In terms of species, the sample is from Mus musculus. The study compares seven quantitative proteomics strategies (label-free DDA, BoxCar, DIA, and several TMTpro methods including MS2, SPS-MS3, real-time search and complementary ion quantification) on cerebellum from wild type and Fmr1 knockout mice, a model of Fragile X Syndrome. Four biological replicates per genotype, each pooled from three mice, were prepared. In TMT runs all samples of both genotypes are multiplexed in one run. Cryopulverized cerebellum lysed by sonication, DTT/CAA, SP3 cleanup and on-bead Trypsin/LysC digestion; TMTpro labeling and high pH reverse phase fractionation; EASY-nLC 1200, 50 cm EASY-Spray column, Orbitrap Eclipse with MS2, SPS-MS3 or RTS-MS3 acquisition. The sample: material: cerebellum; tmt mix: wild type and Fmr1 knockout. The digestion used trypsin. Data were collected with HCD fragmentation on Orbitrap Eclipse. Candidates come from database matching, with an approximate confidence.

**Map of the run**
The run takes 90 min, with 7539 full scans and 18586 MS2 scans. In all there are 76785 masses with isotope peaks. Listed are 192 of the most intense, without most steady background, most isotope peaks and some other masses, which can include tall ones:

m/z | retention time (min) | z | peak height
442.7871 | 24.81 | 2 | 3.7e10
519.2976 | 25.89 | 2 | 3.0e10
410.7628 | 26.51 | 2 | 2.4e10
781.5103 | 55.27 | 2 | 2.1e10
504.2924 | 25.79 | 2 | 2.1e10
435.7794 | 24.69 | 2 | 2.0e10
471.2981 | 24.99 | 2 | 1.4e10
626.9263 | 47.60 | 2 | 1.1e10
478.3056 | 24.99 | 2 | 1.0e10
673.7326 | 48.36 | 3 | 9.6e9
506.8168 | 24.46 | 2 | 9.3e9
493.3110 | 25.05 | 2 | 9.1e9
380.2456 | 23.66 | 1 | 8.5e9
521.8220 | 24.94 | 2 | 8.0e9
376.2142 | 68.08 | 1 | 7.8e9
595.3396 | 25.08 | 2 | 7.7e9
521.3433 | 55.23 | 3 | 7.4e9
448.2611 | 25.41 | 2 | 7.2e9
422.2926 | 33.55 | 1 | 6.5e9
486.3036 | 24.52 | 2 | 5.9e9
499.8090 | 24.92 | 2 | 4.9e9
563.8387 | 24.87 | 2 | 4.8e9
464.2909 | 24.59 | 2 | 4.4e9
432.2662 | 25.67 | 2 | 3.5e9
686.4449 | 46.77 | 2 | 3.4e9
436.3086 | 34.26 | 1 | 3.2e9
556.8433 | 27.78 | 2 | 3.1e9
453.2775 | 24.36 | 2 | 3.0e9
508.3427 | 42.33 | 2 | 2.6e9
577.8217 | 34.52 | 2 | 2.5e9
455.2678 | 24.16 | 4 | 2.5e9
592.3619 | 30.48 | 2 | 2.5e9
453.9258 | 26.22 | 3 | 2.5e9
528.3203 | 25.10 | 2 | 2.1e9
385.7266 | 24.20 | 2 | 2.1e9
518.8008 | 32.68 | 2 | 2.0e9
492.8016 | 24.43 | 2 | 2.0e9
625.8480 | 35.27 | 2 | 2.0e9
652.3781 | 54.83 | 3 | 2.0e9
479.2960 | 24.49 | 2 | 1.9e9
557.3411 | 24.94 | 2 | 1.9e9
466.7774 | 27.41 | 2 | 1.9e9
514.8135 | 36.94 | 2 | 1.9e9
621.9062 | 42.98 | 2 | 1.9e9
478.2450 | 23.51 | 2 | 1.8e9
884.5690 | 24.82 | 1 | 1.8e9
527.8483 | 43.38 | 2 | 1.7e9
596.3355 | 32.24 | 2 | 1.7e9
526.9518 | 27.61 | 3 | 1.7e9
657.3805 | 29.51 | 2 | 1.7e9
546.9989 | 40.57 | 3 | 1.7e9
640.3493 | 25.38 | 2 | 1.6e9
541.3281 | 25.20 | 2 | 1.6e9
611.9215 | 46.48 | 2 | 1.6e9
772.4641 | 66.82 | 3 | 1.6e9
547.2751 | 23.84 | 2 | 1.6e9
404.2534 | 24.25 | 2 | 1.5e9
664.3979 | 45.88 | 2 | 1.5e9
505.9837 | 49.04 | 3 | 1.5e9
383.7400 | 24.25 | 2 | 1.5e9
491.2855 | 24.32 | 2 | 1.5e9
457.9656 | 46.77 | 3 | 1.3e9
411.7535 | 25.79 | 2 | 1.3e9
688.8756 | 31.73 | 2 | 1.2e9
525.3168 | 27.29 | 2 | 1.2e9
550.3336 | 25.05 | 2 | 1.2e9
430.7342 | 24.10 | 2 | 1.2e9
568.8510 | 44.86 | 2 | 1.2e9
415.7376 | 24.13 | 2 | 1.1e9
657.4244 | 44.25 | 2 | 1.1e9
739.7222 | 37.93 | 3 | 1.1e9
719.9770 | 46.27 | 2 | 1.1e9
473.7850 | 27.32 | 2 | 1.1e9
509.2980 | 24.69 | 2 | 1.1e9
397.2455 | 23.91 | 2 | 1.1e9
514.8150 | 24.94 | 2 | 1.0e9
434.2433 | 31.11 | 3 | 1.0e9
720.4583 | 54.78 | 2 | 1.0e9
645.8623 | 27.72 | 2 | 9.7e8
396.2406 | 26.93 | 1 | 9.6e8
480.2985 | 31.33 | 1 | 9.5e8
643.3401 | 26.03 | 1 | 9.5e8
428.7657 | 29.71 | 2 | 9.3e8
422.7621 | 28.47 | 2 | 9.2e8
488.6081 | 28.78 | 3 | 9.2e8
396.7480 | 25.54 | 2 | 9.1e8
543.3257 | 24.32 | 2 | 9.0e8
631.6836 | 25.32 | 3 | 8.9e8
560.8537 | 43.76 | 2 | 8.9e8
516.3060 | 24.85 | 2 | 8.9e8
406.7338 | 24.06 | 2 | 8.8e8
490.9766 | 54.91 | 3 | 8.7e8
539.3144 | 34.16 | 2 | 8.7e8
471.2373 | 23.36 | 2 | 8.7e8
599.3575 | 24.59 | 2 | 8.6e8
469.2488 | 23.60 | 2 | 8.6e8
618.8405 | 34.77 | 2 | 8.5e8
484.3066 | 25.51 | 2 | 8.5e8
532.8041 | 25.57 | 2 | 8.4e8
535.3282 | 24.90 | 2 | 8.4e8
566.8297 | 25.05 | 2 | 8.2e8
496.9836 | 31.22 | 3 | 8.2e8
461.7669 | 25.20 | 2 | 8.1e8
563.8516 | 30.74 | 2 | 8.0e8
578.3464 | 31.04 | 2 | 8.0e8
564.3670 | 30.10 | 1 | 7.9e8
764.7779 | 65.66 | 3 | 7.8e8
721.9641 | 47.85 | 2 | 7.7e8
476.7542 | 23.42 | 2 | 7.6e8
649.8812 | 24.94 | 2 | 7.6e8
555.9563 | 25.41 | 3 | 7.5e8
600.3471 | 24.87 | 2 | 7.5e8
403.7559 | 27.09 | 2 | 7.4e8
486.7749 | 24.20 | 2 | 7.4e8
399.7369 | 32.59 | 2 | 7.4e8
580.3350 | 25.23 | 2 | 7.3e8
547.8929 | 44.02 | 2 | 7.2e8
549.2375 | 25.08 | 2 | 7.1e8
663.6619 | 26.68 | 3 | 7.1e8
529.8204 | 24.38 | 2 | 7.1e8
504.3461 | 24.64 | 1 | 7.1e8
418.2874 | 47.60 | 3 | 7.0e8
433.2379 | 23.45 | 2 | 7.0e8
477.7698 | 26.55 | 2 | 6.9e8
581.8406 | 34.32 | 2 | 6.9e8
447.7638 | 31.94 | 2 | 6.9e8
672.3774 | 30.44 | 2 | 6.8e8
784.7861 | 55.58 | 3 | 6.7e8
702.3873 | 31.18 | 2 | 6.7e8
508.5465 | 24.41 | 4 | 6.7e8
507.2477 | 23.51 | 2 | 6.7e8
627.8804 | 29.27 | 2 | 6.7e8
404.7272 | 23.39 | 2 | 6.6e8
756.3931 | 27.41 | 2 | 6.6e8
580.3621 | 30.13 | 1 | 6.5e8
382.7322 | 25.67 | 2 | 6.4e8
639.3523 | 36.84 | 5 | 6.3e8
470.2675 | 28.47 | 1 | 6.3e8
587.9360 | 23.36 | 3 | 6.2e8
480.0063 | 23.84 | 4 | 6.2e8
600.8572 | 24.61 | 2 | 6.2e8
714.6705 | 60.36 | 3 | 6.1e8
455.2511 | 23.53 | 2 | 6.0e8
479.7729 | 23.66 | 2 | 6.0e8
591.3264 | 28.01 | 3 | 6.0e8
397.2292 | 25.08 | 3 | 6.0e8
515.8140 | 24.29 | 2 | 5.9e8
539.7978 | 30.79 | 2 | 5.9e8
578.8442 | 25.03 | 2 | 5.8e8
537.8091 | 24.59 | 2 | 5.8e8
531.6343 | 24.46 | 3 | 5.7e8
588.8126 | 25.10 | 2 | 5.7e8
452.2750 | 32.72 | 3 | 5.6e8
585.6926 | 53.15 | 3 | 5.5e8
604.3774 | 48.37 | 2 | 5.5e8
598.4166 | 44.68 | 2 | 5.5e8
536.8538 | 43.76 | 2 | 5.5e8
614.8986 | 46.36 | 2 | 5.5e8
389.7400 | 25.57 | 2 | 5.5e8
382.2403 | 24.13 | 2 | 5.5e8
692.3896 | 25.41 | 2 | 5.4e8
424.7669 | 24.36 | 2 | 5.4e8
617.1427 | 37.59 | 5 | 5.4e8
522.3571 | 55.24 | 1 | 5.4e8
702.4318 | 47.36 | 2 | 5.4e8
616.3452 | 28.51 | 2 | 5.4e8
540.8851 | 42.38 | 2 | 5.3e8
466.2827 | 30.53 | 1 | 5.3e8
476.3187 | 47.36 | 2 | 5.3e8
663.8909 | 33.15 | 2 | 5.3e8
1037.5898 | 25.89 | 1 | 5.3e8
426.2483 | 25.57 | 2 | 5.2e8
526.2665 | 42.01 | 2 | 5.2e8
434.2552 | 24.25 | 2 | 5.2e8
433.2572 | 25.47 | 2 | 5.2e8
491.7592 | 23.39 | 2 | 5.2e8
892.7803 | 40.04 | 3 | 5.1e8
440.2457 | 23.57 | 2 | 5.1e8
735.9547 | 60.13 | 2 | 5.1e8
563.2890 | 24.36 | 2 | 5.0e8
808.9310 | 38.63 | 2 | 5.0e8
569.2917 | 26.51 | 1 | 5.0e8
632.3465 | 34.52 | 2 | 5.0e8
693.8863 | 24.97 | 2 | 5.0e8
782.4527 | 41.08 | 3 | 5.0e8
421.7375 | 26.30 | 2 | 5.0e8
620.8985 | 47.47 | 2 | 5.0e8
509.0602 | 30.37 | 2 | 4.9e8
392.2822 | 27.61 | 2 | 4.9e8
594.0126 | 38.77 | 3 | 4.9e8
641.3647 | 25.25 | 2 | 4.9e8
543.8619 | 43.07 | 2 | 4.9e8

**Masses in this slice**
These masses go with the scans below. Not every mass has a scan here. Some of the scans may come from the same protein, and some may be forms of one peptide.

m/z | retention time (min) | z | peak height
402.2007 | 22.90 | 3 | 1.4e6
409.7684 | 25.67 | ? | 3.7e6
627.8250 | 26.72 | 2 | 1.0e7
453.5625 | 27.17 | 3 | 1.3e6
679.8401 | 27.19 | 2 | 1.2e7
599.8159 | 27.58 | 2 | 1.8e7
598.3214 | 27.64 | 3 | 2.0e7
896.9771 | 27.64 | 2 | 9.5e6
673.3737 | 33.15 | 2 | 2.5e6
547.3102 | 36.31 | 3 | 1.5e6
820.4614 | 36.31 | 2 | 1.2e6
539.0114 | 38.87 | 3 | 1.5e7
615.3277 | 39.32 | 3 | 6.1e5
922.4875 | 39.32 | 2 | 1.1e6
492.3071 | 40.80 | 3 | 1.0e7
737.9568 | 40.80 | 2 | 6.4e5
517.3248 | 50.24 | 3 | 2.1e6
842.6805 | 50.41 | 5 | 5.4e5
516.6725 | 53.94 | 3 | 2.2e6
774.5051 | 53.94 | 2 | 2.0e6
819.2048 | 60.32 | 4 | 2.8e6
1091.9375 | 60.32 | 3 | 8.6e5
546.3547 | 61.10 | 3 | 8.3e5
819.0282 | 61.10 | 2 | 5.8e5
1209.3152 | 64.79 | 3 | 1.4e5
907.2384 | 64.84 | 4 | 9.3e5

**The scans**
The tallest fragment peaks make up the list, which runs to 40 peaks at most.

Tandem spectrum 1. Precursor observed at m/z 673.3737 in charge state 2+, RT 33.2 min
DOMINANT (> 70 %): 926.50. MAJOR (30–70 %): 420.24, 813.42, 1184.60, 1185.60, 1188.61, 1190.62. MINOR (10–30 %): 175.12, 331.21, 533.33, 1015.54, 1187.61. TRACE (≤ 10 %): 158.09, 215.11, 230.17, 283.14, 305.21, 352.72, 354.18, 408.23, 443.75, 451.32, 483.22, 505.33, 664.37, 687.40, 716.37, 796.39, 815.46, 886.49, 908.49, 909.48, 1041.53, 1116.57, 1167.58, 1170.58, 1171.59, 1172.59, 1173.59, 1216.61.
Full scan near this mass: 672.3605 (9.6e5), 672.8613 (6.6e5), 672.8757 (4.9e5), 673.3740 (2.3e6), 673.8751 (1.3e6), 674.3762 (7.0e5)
What each peak is: 175.12 (y1 +R), 331.21 (y3 +VG), 716.37 (y7), 813.42 (y8 +P), 926.50 (y9 +L), 420.24 (b1 +[TMTpro]-D), 533.33 (b2 +L), 687.40 (b4 +PG), 815.46 (b5 +Q), 886.49 (b6 +A), 1015.54 (b7 +E), 158.09 (y1-NH3), 215.11 (y2-NH3), 796.39 (y8-NH3), 908.49 (y9-H2O), 909.48 (y9-NH3), 505.33 (a2), 664.37 (prec-H2O++), 283.14 (int(PGQ)), 354.18 (int(PGQA)), 483.22 (int(PGQAE)), 305.21 (whole tag)
Ranking:
  [TMTpro]-DLPGQAEVGR (99%)

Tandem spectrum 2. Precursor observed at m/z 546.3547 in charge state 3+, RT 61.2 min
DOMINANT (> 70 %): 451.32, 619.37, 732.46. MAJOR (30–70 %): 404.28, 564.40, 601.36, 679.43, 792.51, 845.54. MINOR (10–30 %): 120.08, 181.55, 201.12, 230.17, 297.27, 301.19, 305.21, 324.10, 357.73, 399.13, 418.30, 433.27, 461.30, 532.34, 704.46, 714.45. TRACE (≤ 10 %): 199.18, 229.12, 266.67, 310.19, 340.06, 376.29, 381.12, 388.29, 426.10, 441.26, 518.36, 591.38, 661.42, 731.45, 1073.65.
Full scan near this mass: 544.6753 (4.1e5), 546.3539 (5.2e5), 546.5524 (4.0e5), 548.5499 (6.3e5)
What each peak is: 451.32 (y1 +K[TMTpro]), 564.40 (y2 +L), 679.43 (y3 +D), 792.51 (y4 +L), 404.28 (b1 +[TMTpro]-V), 532.34 (b2 +Q), 619.37 (b3 +S), 732.46 (b4 +L), 845.54 (b5 +I), 1073.65 (b7 +LD), 661.42 (y3-H2O), 601.36 (b3-H2O), 714.45 (b4-H2O), 376.29 (a1), 591.38 (a3), 704.46 (a4), 201.12 (int(SL)), 229.12 (int(LD)), 305.21 (whole tag)
Ranking:
  [TMTpro]-VQSLILDLK[TMTpro] (99%)

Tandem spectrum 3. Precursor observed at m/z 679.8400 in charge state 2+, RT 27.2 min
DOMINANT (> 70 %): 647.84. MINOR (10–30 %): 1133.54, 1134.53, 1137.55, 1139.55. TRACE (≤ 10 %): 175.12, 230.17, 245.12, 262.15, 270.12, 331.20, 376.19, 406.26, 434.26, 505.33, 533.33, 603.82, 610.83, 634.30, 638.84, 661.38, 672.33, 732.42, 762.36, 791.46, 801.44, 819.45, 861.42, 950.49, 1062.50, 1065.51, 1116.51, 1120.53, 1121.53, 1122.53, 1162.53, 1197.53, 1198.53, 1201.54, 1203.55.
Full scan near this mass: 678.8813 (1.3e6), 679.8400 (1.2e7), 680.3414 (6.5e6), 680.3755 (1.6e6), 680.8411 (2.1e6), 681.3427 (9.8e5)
What each peak is: 175.12 (y1 +R), 262.15 (y2 +S), 434.26 (b1 +[TMTpro]-E), 533.33 (b2 +V), 661.38 (b3 +Q), 732.42 (b4 +A), 819.45 (b5 +S), 950.49 (b6 +M), 245.12 (y2-NH3), 634.30 (y6-CH4SO), 762.36 (y7-CH4SO), 861.42 (y8-CH4SO), 801.44 (b5-H2O), 406.26 (a1), 505.33 (a2), 791.46 (a5), 647.84 (prec-CH4SO++)
Ranking:
  [TMTpro]-EVQASMM[Oxidation]SR (85%)
  [TMTpro]-EVQASM[Oxidation]MSR (5%)

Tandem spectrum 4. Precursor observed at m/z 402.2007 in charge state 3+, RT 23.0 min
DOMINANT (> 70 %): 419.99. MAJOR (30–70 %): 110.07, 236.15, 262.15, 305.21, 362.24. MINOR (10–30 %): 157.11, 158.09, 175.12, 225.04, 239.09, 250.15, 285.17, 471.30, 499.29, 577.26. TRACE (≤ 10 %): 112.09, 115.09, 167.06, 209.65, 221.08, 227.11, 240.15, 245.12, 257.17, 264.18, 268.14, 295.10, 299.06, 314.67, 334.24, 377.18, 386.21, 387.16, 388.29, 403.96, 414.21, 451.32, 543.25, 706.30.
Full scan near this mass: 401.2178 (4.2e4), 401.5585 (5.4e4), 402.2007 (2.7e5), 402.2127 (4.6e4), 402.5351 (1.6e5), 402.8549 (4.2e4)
What each peak is: 175.12 (y1 +R), 262.15 (y2 +S), 377.18 (y3 +D), 577.26 (y5 +AE), 706.30 (y6 +E), 362.24 (b1 +[TMTpro]-G), 499.29 (b2 +H), 250.15 (b2++), 314.67 (b3++ +E), 157.11 (y1-H2O), 158.09 (y1-NH3), 245.12 (y2-NH3), 334.24 (a1), 471.30 (a2), 110.07 (H immonium), 112.09 (R-NH3 immonium), 305.21 (whole tag)
Ranking:
  [TMTpro]-GHEAEDSR (99%)

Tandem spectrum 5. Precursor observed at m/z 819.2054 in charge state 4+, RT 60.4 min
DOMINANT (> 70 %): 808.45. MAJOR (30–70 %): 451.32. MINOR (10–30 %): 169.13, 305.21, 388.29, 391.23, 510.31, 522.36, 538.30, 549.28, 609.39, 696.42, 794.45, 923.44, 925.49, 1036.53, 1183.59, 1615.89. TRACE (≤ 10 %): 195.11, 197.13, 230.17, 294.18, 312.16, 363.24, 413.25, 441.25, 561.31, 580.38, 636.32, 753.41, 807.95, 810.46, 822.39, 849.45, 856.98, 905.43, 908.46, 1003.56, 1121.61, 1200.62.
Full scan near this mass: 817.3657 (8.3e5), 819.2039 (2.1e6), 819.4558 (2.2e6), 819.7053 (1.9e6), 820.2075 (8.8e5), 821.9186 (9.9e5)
What each peak is: 451.32 (y1 +K[TMTpro]), 522.36 (y2 +A), 609.39 (y3 +S), 696.42 (y4 +S), 810.46 (y5 +N), 925.49 (y6 +D), 1121.61 (y8 +PV), 561.31 (y8++), 549.28 (b2 +[TMTpro]-ED), 636.32 (b3 +S), 822.39 (b4 +W), 923.44 (b5 +T), 1036.53 (b6 +L), 1183.59 (b7 +F), 1615.89 (b8 +K[TMTpro]), 808.45 (b8++), 856.98 (b9++ +P), 1003.56 (b12++ +PPV), 908.46 (y6-NH3), 905.43 (b5-H2O), 169.13 (int(PV-CO)), 195.11 (int(PP)), 197.13 (int(PV)), 294.18 (int(PPV)), 312.16 (int(PVD)), 391.23 (int(PPPV)), 441.25 (int(PPVF)), 538.30 (int(PPPVF)), 580.38 (int(FK[TMTpro])), 305.21 (whole tag)
Ranking:
  [TMTpro]-EDSWTLFK[TMTpro]PPPVFPVDNSSAK[TMTpro] (99%)

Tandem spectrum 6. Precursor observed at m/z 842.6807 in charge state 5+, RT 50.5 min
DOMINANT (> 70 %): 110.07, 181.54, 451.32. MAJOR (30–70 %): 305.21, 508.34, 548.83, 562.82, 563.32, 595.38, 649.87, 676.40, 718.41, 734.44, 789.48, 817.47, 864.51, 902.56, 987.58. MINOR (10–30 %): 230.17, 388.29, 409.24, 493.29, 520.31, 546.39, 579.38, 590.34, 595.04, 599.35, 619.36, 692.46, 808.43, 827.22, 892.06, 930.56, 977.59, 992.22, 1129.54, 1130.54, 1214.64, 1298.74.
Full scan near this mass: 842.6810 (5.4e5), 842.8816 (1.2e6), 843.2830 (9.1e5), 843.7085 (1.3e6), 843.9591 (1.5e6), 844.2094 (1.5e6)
What each peak is: 451.32 (y1 +K[TMTpro]), 579.38 (y2 +Q), 692.46 (y3 +L), 864.51 (y5 +GD), 977.59 (y6 +I), 1298.74 (y9 +PSH), 649.87 (y9++), 493.29 (b2 +[TMTpro]-TS), 590.34 (b3 +P), 718.41 (b4 +Q), 817.47 (b5 +V), 930.56 (b6 +L), 987.58 (b7 +G), 562.82 (b8++ +H), 619.36 (b9++ +I), 892.06 (b11++ +LK[TMTpro]), 595.04 (b11+++), 789.48 (y4-H2O), 548.83 (y7-H2O++), 902.56 (a6), 546.39 (int(LK[TMTpro])), 110.07 (H immonium), 305.21 (whole tag), 563.32 (b8++ isotope), 595.38 (b11+++ isotope)
Ranking:
  [TMTpro]-TSPQVLGHILK[TMTpro]PGTTESGALSLDPSHIGDLQK[TMTpro] (90%)

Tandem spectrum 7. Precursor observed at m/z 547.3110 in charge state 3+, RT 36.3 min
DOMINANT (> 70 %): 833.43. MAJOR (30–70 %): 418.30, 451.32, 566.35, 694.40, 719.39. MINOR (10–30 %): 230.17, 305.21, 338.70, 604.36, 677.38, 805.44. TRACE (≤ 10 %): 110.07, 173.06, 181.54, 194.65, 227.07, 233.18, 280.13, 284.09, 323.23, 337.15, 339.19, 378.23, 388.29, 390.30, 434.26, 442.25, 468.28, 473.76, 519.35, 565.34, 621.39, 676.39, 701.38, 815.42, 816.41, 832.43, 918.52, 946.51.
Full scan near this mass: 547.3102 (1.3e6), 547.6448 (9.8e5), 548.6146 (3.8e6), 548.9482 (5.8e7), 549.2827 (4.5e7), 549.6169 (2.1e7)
What each peak is: 451.32 (y1 +K[TMTpro]), 566.35 (y2 +D), 694.40 (y3 +Q), 418.30 (b1 +[TMTpro]-L), 604.36 (b3 +EG), 719.39 (b4 +D), 833.43 (b5 +N), 946.51 (b6 +I), 676.39 (y3-H2O), 677.38 (y3-NH3), 338.70 (y3-H2O++), 339.19 (y3-NH3++), 701.38 (b4-H2O), 815.42 (b5-H2O), 816.41 (b5-NH3), 390.30 (a1), 519.35 (a2), 805.44 (a5), 918.52 (a6), 173.06 (int(GD)), 305.21 (whole tag)
Ranking:
  [TMTpro]-LEGDNIQDK[TMTpro] (99%)

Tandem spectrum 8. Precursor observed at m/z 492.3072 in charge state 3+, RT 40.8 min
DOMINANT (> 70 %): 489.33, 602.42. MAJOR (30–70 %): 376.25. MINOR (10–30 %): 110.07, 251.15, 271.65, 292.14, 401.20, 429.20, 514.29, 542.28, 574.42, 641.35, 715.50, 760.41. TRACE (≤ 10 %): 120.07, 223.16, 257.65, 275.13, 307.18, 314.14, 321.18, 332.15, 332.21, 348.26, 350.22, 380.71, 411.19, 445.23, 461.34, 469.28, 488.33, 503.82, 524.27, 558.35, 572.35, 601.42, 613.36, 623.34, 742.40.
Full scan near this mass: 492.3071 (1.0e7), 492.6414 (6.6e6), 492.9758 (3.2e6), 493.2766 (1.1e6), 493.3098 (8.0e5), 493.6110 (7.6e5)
What each peak is: 120.07 (y1 +T), 469.28 (y4 +HLV), 760.41 (y7 +PGH), 380.71 (y7++), 376.25 (b1 +[TMTpro]-A), 489.33 (b2 +L), 602.42 (b3 +L), 715.50 (b4 +L), 503.82 (b7++ +PGH), 572.35 (b8++ +H), 742.40 (y7-H2O), 348.26 (a1), 461.34 (a2), 574.42 (a3), 223.16 (int(HL-CO)), 251.15 (int(HL)), 275.13 (int(HH)), 292.14 (int(PGH)), 332.15 (int(GHH)), 350.22 (int(HLV)), 429.20 (int(PGHH)), 445.23 (int(GHHL)), 542.28 (int(PGHHL)), 641.35 (int(PGHHLV)), 110.07 (H immonium)
Ranking:
  [TMTpro]-ALLLPGHHLVT (99%)

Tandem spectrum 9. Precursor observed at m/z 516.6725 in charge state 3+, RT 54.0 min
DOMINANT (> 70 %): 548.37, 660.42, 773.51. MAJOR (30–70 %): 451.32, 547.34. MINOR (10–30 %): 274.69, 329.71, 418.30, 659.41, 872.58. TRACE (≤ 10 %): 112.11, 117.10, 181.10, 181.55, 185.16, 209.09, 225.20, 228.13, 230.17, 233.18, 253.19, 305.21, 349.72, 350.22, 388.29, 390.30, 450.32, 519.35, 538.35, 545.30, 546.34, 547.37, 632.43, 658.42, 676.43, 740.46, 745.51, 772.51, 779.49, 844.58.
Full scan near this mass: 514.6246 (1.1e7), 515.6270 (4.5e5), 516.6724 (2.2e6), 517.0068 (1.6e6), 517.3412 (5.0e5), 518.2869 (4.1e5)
What each peak is: 451.32 (y1 +K[TMTpro]), 548.37 (y2 +P), 274.69 (y2++), 676.43 (y3 +Q), 418.30 (b1 +[TMTpro]-L), 547.34 (b2 +E), 660.42 (b3 +L), 773.51 (b4 +L), 872.58 (b5 +V), 658.42 (y3-H2O), 659.41 (y3-NH3), 390.30 (a1), 519.35 (a2), 632.43 (a3), 745.51 (a4), 844.58 (a5), 228.13 (int(VQ)), 305.21 (whole tag)
Ranking:
  [TMTpro]-LELLVQPK[TMTpro] (99%)

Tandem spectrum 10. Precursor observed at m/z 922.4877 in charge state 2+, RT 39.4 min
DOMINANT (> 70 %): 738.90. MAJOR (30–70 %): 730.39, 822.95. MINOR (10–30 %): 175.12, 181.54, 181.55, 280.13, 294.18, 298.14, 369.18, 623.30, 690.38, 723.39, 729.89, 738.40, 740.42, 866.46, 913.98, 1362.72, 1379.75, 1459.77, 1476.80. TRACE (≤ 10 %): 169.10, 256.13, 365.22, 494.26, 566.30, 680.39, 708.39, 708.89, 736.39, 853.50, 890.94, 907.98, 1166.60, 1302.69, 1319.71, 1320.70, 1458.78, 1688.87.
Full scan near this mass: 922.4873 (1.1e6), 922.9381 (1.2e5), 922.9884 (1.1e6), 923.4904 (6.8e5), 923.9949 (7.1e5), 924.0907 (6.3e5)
What each peak is: 175.12 (y1 +R), 740.42 (y7), 853.50 (y8 +L), 738.40 (y14++), 298.14 (b3 +[Acetyl]-ASP), 369.18 (b4 +A), 723.39 (y7-NH3), 1458.78 (y14-NH3), 729.89 (y14-NH3++), 280.13 (b3-H2O), 256.13 (int(SPA)), 294.18 (int(PPV)), 365.22 (int(APPV)), 494.26 (int(PPVAE)), 566.30 (int(PGPASR)), 623.30 (int(PPVAEE))
Ranking:
  [Acetyl]-ASPAPPVAEELPGPASRR (90%)

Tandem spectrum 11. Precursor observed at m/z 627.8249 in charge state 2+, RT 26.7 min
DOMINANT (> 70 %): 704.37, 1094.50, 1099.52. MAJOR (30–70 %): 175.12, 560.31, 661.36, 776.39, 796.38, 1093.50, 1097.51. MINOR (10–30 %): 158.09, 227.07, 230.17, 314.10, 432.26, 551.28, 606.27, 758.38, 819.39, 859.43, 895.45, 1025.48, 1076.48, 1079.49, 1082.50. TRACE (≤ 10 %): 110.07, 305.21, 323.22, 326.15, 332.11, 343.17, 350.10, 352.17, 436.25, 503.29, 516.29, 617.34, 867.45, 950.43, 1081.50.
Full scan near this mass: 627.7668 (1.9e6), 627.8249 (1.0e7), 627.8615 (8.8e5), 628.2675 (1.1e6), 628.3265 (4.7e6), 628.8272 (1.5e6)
What each peak is: 175.12 (y1 +R), 516.29 (y5), 617.34 (y6 +T), 704.37 (y7 +S), 819.39 (y8 +D), 436.25 (b1 +[TMTpro]-M), 551.28 (b2 +D), 796.38 (b5 +STG), 895.45 (b6 +V), 158.09 (y1-NH3), 343.17 (y3-NH3), 867.45 (a6), 305.21 (whole tag)
Ranking:
  [TMTpro]-MDSTGVQGR (99%)

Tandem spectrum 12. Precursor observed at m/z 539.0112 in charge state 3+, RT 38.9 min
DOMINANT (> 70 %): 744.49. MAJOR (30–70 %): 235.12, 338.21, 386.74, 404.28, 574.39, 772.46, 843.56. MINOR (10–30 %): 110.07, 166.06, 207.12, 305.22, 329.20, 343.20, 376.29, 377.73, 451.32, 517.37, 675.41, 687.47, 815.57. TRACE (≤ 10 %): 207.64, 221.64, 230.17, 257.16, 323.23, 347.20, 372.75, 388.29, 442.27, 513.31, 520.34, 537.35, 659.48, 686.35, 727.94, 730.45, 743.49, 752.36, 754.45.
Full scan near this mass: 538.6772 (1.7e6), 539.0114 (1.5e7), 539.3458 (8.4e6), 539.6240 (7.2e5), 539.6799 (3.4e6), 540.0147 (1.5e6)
What each peak is: 451.32 (y1 +K[TMTpro]), 675.41 (y3 +HS), 338.21 (y3++), 772.46 (y4 +P), 386.74 (y4++), 404.28 (b1 +[TMTpro]-V), 517.37 (b2 +I), 574.39 (b3 +G), 687.47 (b4 +L), 744.49 (b5 +G), 843.56 (b6 +V), 520.34 (y2-H2O), 329.20 (y3-H2O++), 754.45 (y4-H2O), 377.73 (y4-H2O++), 376.29 (a1), 659.48 (a4), 815.57 (a6), 207.12 (int(PH-CO)), 235.12 (int(PH)), 110.07 (H immonium), 305.22 (whole tag)
Ranking:
  [TMTpro]-VIGLGVPHSK[TMTpro] (99%)

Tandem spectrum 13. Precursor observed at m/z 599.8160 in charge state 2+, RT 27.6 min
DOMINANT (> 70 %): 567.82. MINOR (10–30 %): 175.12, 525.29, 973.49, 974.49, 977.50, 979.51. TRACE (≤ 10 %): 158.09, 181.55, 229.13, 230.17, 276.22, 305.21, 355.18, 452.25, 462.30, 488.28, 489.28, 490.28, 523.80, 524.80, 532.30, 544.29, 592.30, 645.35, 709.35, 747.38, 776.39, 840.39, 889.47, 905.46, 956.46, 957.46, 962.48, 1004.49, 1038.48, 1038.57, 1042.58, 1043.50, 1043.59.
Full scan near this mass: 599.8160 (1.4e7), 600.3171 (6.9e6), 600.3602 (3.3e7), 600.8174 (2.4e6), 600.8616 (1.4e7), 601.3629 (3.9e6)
What each peak is: 175.12 (y1 +R), 490.28 (y4 +MIA), 747.38 (y6 +QE), 452.25 (b1 +[TMTpro]-M[Oxidation]), 709.35 (b3 +QE), 840.39 (b4 +M), 158.09 (y1-NH3), 229.13 (y2-NH3), 645.35 (b3-CH4SO), 776.39 (b4-CH4SO), 889.47 (b5-CH4SO), 567.82 (prec-CH4SO++), 305.21 (whole tag)
Ranking:
  [TMTpro]-M[Oxidation]QEMIAR (90%)

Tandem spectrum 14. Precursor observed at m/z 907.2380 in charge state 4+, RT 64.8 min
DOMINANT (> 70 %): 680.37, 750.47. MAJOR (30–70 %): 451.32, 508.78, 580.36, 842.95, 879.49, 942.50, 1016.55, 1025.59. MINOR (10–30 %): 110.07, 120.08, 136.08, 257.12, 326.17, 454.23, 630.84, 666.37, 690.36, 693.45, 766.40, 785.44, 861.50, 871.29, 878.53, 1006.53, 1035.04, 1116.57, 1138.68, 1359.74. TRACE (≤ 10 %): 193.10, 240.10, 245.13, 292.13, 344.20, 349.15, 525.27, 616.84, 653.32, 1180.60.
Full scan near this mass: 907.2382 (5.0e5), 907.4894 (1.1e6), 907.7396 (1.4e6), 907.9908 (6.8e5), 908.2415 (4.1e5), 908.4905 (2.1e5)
What each peak is: 451.32 (y1 +K[TMTpro]), 580.36 (y2 +E), 693.45 (y3 +L), 750.47 (y4 +G), 878.53 (y5 +Q), 1025.59 (y6 +F), 1138.68 (y7 +L), 766.40 (b4), 879.49 (b5 +I), 1016.55 (b6 +H), 508.78 (b6++), 630.84 (b8++ +PF), 1359.74 (b9 +V), 680.37 (b9++), 785.44 (b11++ +PL), 842.95 (b12++ +D), 942.50 (b14++ +QA), 1006.53 (b15++ +Q), 1035.04 (b16++ +G), 1116.57 (b17++ +Y), 1180.60 (b18++ +Q), 861.50 (y5-NH3), 245.13 (int(PF)), 257.12 (int(QQ)), 292.13 (int(YQ)), 326.17 (int(PLD)), 344.20 (int(PFV)), 349.15 (int(QGY)), 454.23 (int(PLDQ)), 525.27 (int(PLDQA)), 653.32 (int(PLDQAQ)), 110.07 (H immonium), 120.08 (F immonium), 136.08 (Y immonium)
Ranking:
  [TMTpro]-EFANIHPFVPLDQAQGYQQLFQGLEK[TMTpro] (99%)

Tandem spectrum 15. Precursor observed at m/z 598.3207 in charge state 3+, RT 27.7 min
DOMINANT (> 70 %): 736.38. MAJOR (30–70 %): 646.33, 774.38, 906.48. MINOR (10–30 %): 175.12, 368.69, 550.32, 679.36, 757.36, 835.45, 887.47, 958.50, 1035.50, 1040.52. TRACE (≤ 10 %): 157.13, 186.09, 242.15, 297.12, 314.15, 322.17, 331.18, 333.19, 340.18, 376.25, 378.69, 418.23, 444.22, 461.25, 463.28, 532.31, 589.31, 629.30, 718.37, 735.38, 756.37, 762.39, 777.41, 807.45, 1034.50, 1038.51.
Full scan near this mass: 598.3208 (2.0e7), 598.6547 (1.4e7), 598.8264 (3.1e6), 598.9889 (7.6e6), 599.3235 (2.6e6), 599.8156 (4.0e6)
What each peak is: 175.12 (y1 +R), 333.19 (y3 +GT), 461.25 (y4 +Q), 589.31 (y5 +Q), 646.33 (y6 +G), 774.38 (y7 +Q), 887.47 (y8 +I), 958.50 (y9 +A), 376.25 (b1 +[TMTpro]-A), 463.28 (b2 +S), 550.32 (b3 +S), 679.36 (b4 +E), 736.38 (b5 +G), 835.45 (b6 +V), 906.48 (b7 +A), 444.22 (y4-NH3), 629.30 (y6-NH3), 756.37 (y7-H2O), 757.36 (y7-NH3), 378.69 (y7-H2O++), 532.31 (b3-H2O), 718.37 (b5-H2O), 807.45 (a6), 186.09 (int(QG)), 242.15 (int(IQ)), 314.15 (int(QGQ))
Ranking:
  [TMTpro]-ASSEGVAIQGQQGTR (99%)

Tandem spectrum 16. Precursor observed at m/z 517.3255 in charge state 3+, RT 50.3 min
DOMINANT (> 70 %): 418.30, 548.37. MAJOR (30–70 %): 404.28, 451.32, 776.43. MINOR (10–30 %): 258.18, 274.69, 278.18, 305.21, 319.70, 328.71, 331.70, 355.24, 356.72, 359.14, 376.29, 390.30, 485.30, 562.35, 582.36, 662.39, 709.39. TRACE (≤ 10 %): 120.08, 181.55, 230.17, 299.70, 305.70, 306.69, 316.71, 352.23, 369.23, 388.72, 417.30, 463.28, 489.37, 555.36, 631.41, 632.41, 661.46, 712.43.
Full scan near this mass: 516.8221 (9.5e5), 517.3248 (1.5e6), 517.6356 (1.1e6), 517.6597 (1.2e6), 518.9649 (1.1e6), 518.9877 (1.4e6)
What each peak is: 451.32 (y1 +K[TMTpro]), 548.37 (y2 +P), 274.69 (y2++), 661.46 (y3 +L), 418.30 (b1 +[TMTpro]-L), 662.39 (b3 +PM[Oxidation]), 776.43 (b4 +N), 712.43 (b4-CH4SO), 390.30 (a1), 359.14 (int(PM[Oxidation]N)), 305.21 (whole tag)
Ranking:
  [TMTpro]-LPM[Oxidation]NLLPK[TMTpro] (99%)

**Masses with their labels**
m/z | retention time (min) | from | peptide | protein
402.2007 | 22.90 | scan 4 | [TMTpro]-GHEAEDSR | Osbp
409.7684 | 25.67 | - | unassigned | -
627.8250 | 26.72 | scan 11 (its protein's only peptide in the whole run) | [TMTpro]-MDSTGVQGR | Adcy1 (rests on one peptide)
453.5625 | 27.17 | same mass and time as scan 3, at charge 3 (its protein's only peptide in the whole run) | [TMTpro]-EVQASMM[Oxidation]SR (site uncertain) | Ckap4 (rests on one peptide)
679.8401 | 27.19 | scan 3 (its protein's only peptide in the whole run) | [TMTpro]-EVQASMM[Oxidation]SR (site uncertain) | Ckap4 (rests on one peptide)
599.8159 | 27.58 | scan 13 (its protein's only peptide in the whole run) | [TMTpro]-M[Oxidation]QEMIAR | Septin2 (rests on one peptide)
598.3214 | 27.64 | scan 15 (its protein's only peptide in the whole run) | [TMTpro]-ASSEGVAIQGQQGTR | Nup205 (rests on one peptide)
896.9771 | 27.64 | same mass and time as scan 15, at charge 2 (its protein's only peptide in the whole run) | [TMTpro]-ASSEGVAIQGQQGTR | Nup205 (rests on one peptide)
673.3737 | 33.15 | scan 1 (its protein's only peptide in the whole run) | [TMTpro]-DLPGQAEVGR | Tnks1bp1 (rests on one peptide)
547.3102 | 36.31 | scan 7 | [TMTpro]-LEGDNIQDK[TMTpro] | Snd1
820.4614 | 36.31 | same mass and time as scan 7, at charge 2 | [TMTpro]-LEGDNIQDK[TMTpro] | Snd1
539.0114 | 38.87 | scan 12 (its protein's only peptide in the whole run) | [TMTpro]-VIGLGVPHSK[TMTpro] | Slc25a46 (rests on one peptide)
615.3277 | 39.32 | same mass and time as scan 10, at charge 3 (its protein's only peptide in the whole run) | [Acetyl]-ASPAPPVAEELPGPASRR | Gpsm1 (rests on one peptide)
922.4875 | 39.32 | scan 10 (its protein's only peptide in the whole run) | [Acetyl]-ASPAPPVAEELPGPASRR | Gpsm1 (rests on one peptide)
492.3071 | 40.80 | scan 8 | [TMTpro]-ALLLPGHHLVT | Snd1
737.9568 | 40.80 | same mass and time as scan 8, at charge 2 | [TMTpro]-ALLLPGHHLVT | Snd1
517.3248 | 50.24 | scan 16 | [TMTpro]-LPM[Oxidation]NLLPK[TMTpro] | Vcpip1
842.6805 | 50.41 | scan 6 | [TMTpro]-TSPQVLGHILK[TMTpro]PGTTESGALSLDPSHIGDLQK[TMTpro] | Nufip2
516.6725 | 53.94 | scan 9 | [TMTpro]-LELLVQPK[TMTpro] | Frmd4a (or a close relative)
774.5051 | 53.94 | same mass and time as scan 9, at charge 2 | [TMTpro]-LELLVQPK[TMTpro] | Frmd4a (or a close relative)
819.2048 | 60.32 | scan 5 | [TMTpro]-EDSWTLFK[TMTpro]PPPVFPVDNSSAK[TMTpro] | Nufip2
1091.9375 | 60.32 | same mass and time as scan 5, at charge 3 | [TMTpro]-EDSWTLFK[TMTpro]PPPVFPVDNSSAK[TMTpro] | Nufip2
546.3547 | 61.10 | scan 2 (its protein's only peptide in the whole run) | [TMTpro]-VQSLILDLK[TMTpro] | Ubr2 (rests on one peptide)
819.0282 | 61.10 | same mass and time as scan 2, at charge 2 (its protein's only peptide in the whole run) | [TMTpro]-VQSLILDLK[TMTpro] | Ubr2 (rests on one peptide)
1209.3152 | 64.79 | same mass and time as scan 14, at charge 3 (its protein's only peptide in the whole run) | [TMTpro]-EFANIHPFVPLDQAQGYQQLFQGLEK[TMTpro] | Gldc (rests on one peptide)
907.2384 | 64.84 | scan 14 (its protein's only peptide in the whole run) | [TMTpro]-EFANIHPFVPLDQAQGYQQLFQGLEK[TMTpro] | Gldc (rests on one peptide)

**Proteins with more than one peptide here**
- Scans 5 and 6: 2 peptides of FMR1-interacting protein NUFIP2 (Nufip2, Q5F2E7). These scans cover residues 331-351 and 569-600 of its 692 residues.
- Scans 7 and 8: 2 peptides of Staphylococcal nuclease domain-containing protein 1 (Snd1, Q78PY7). These scans cover residues 210-220 and 378-386 of its 910 residues.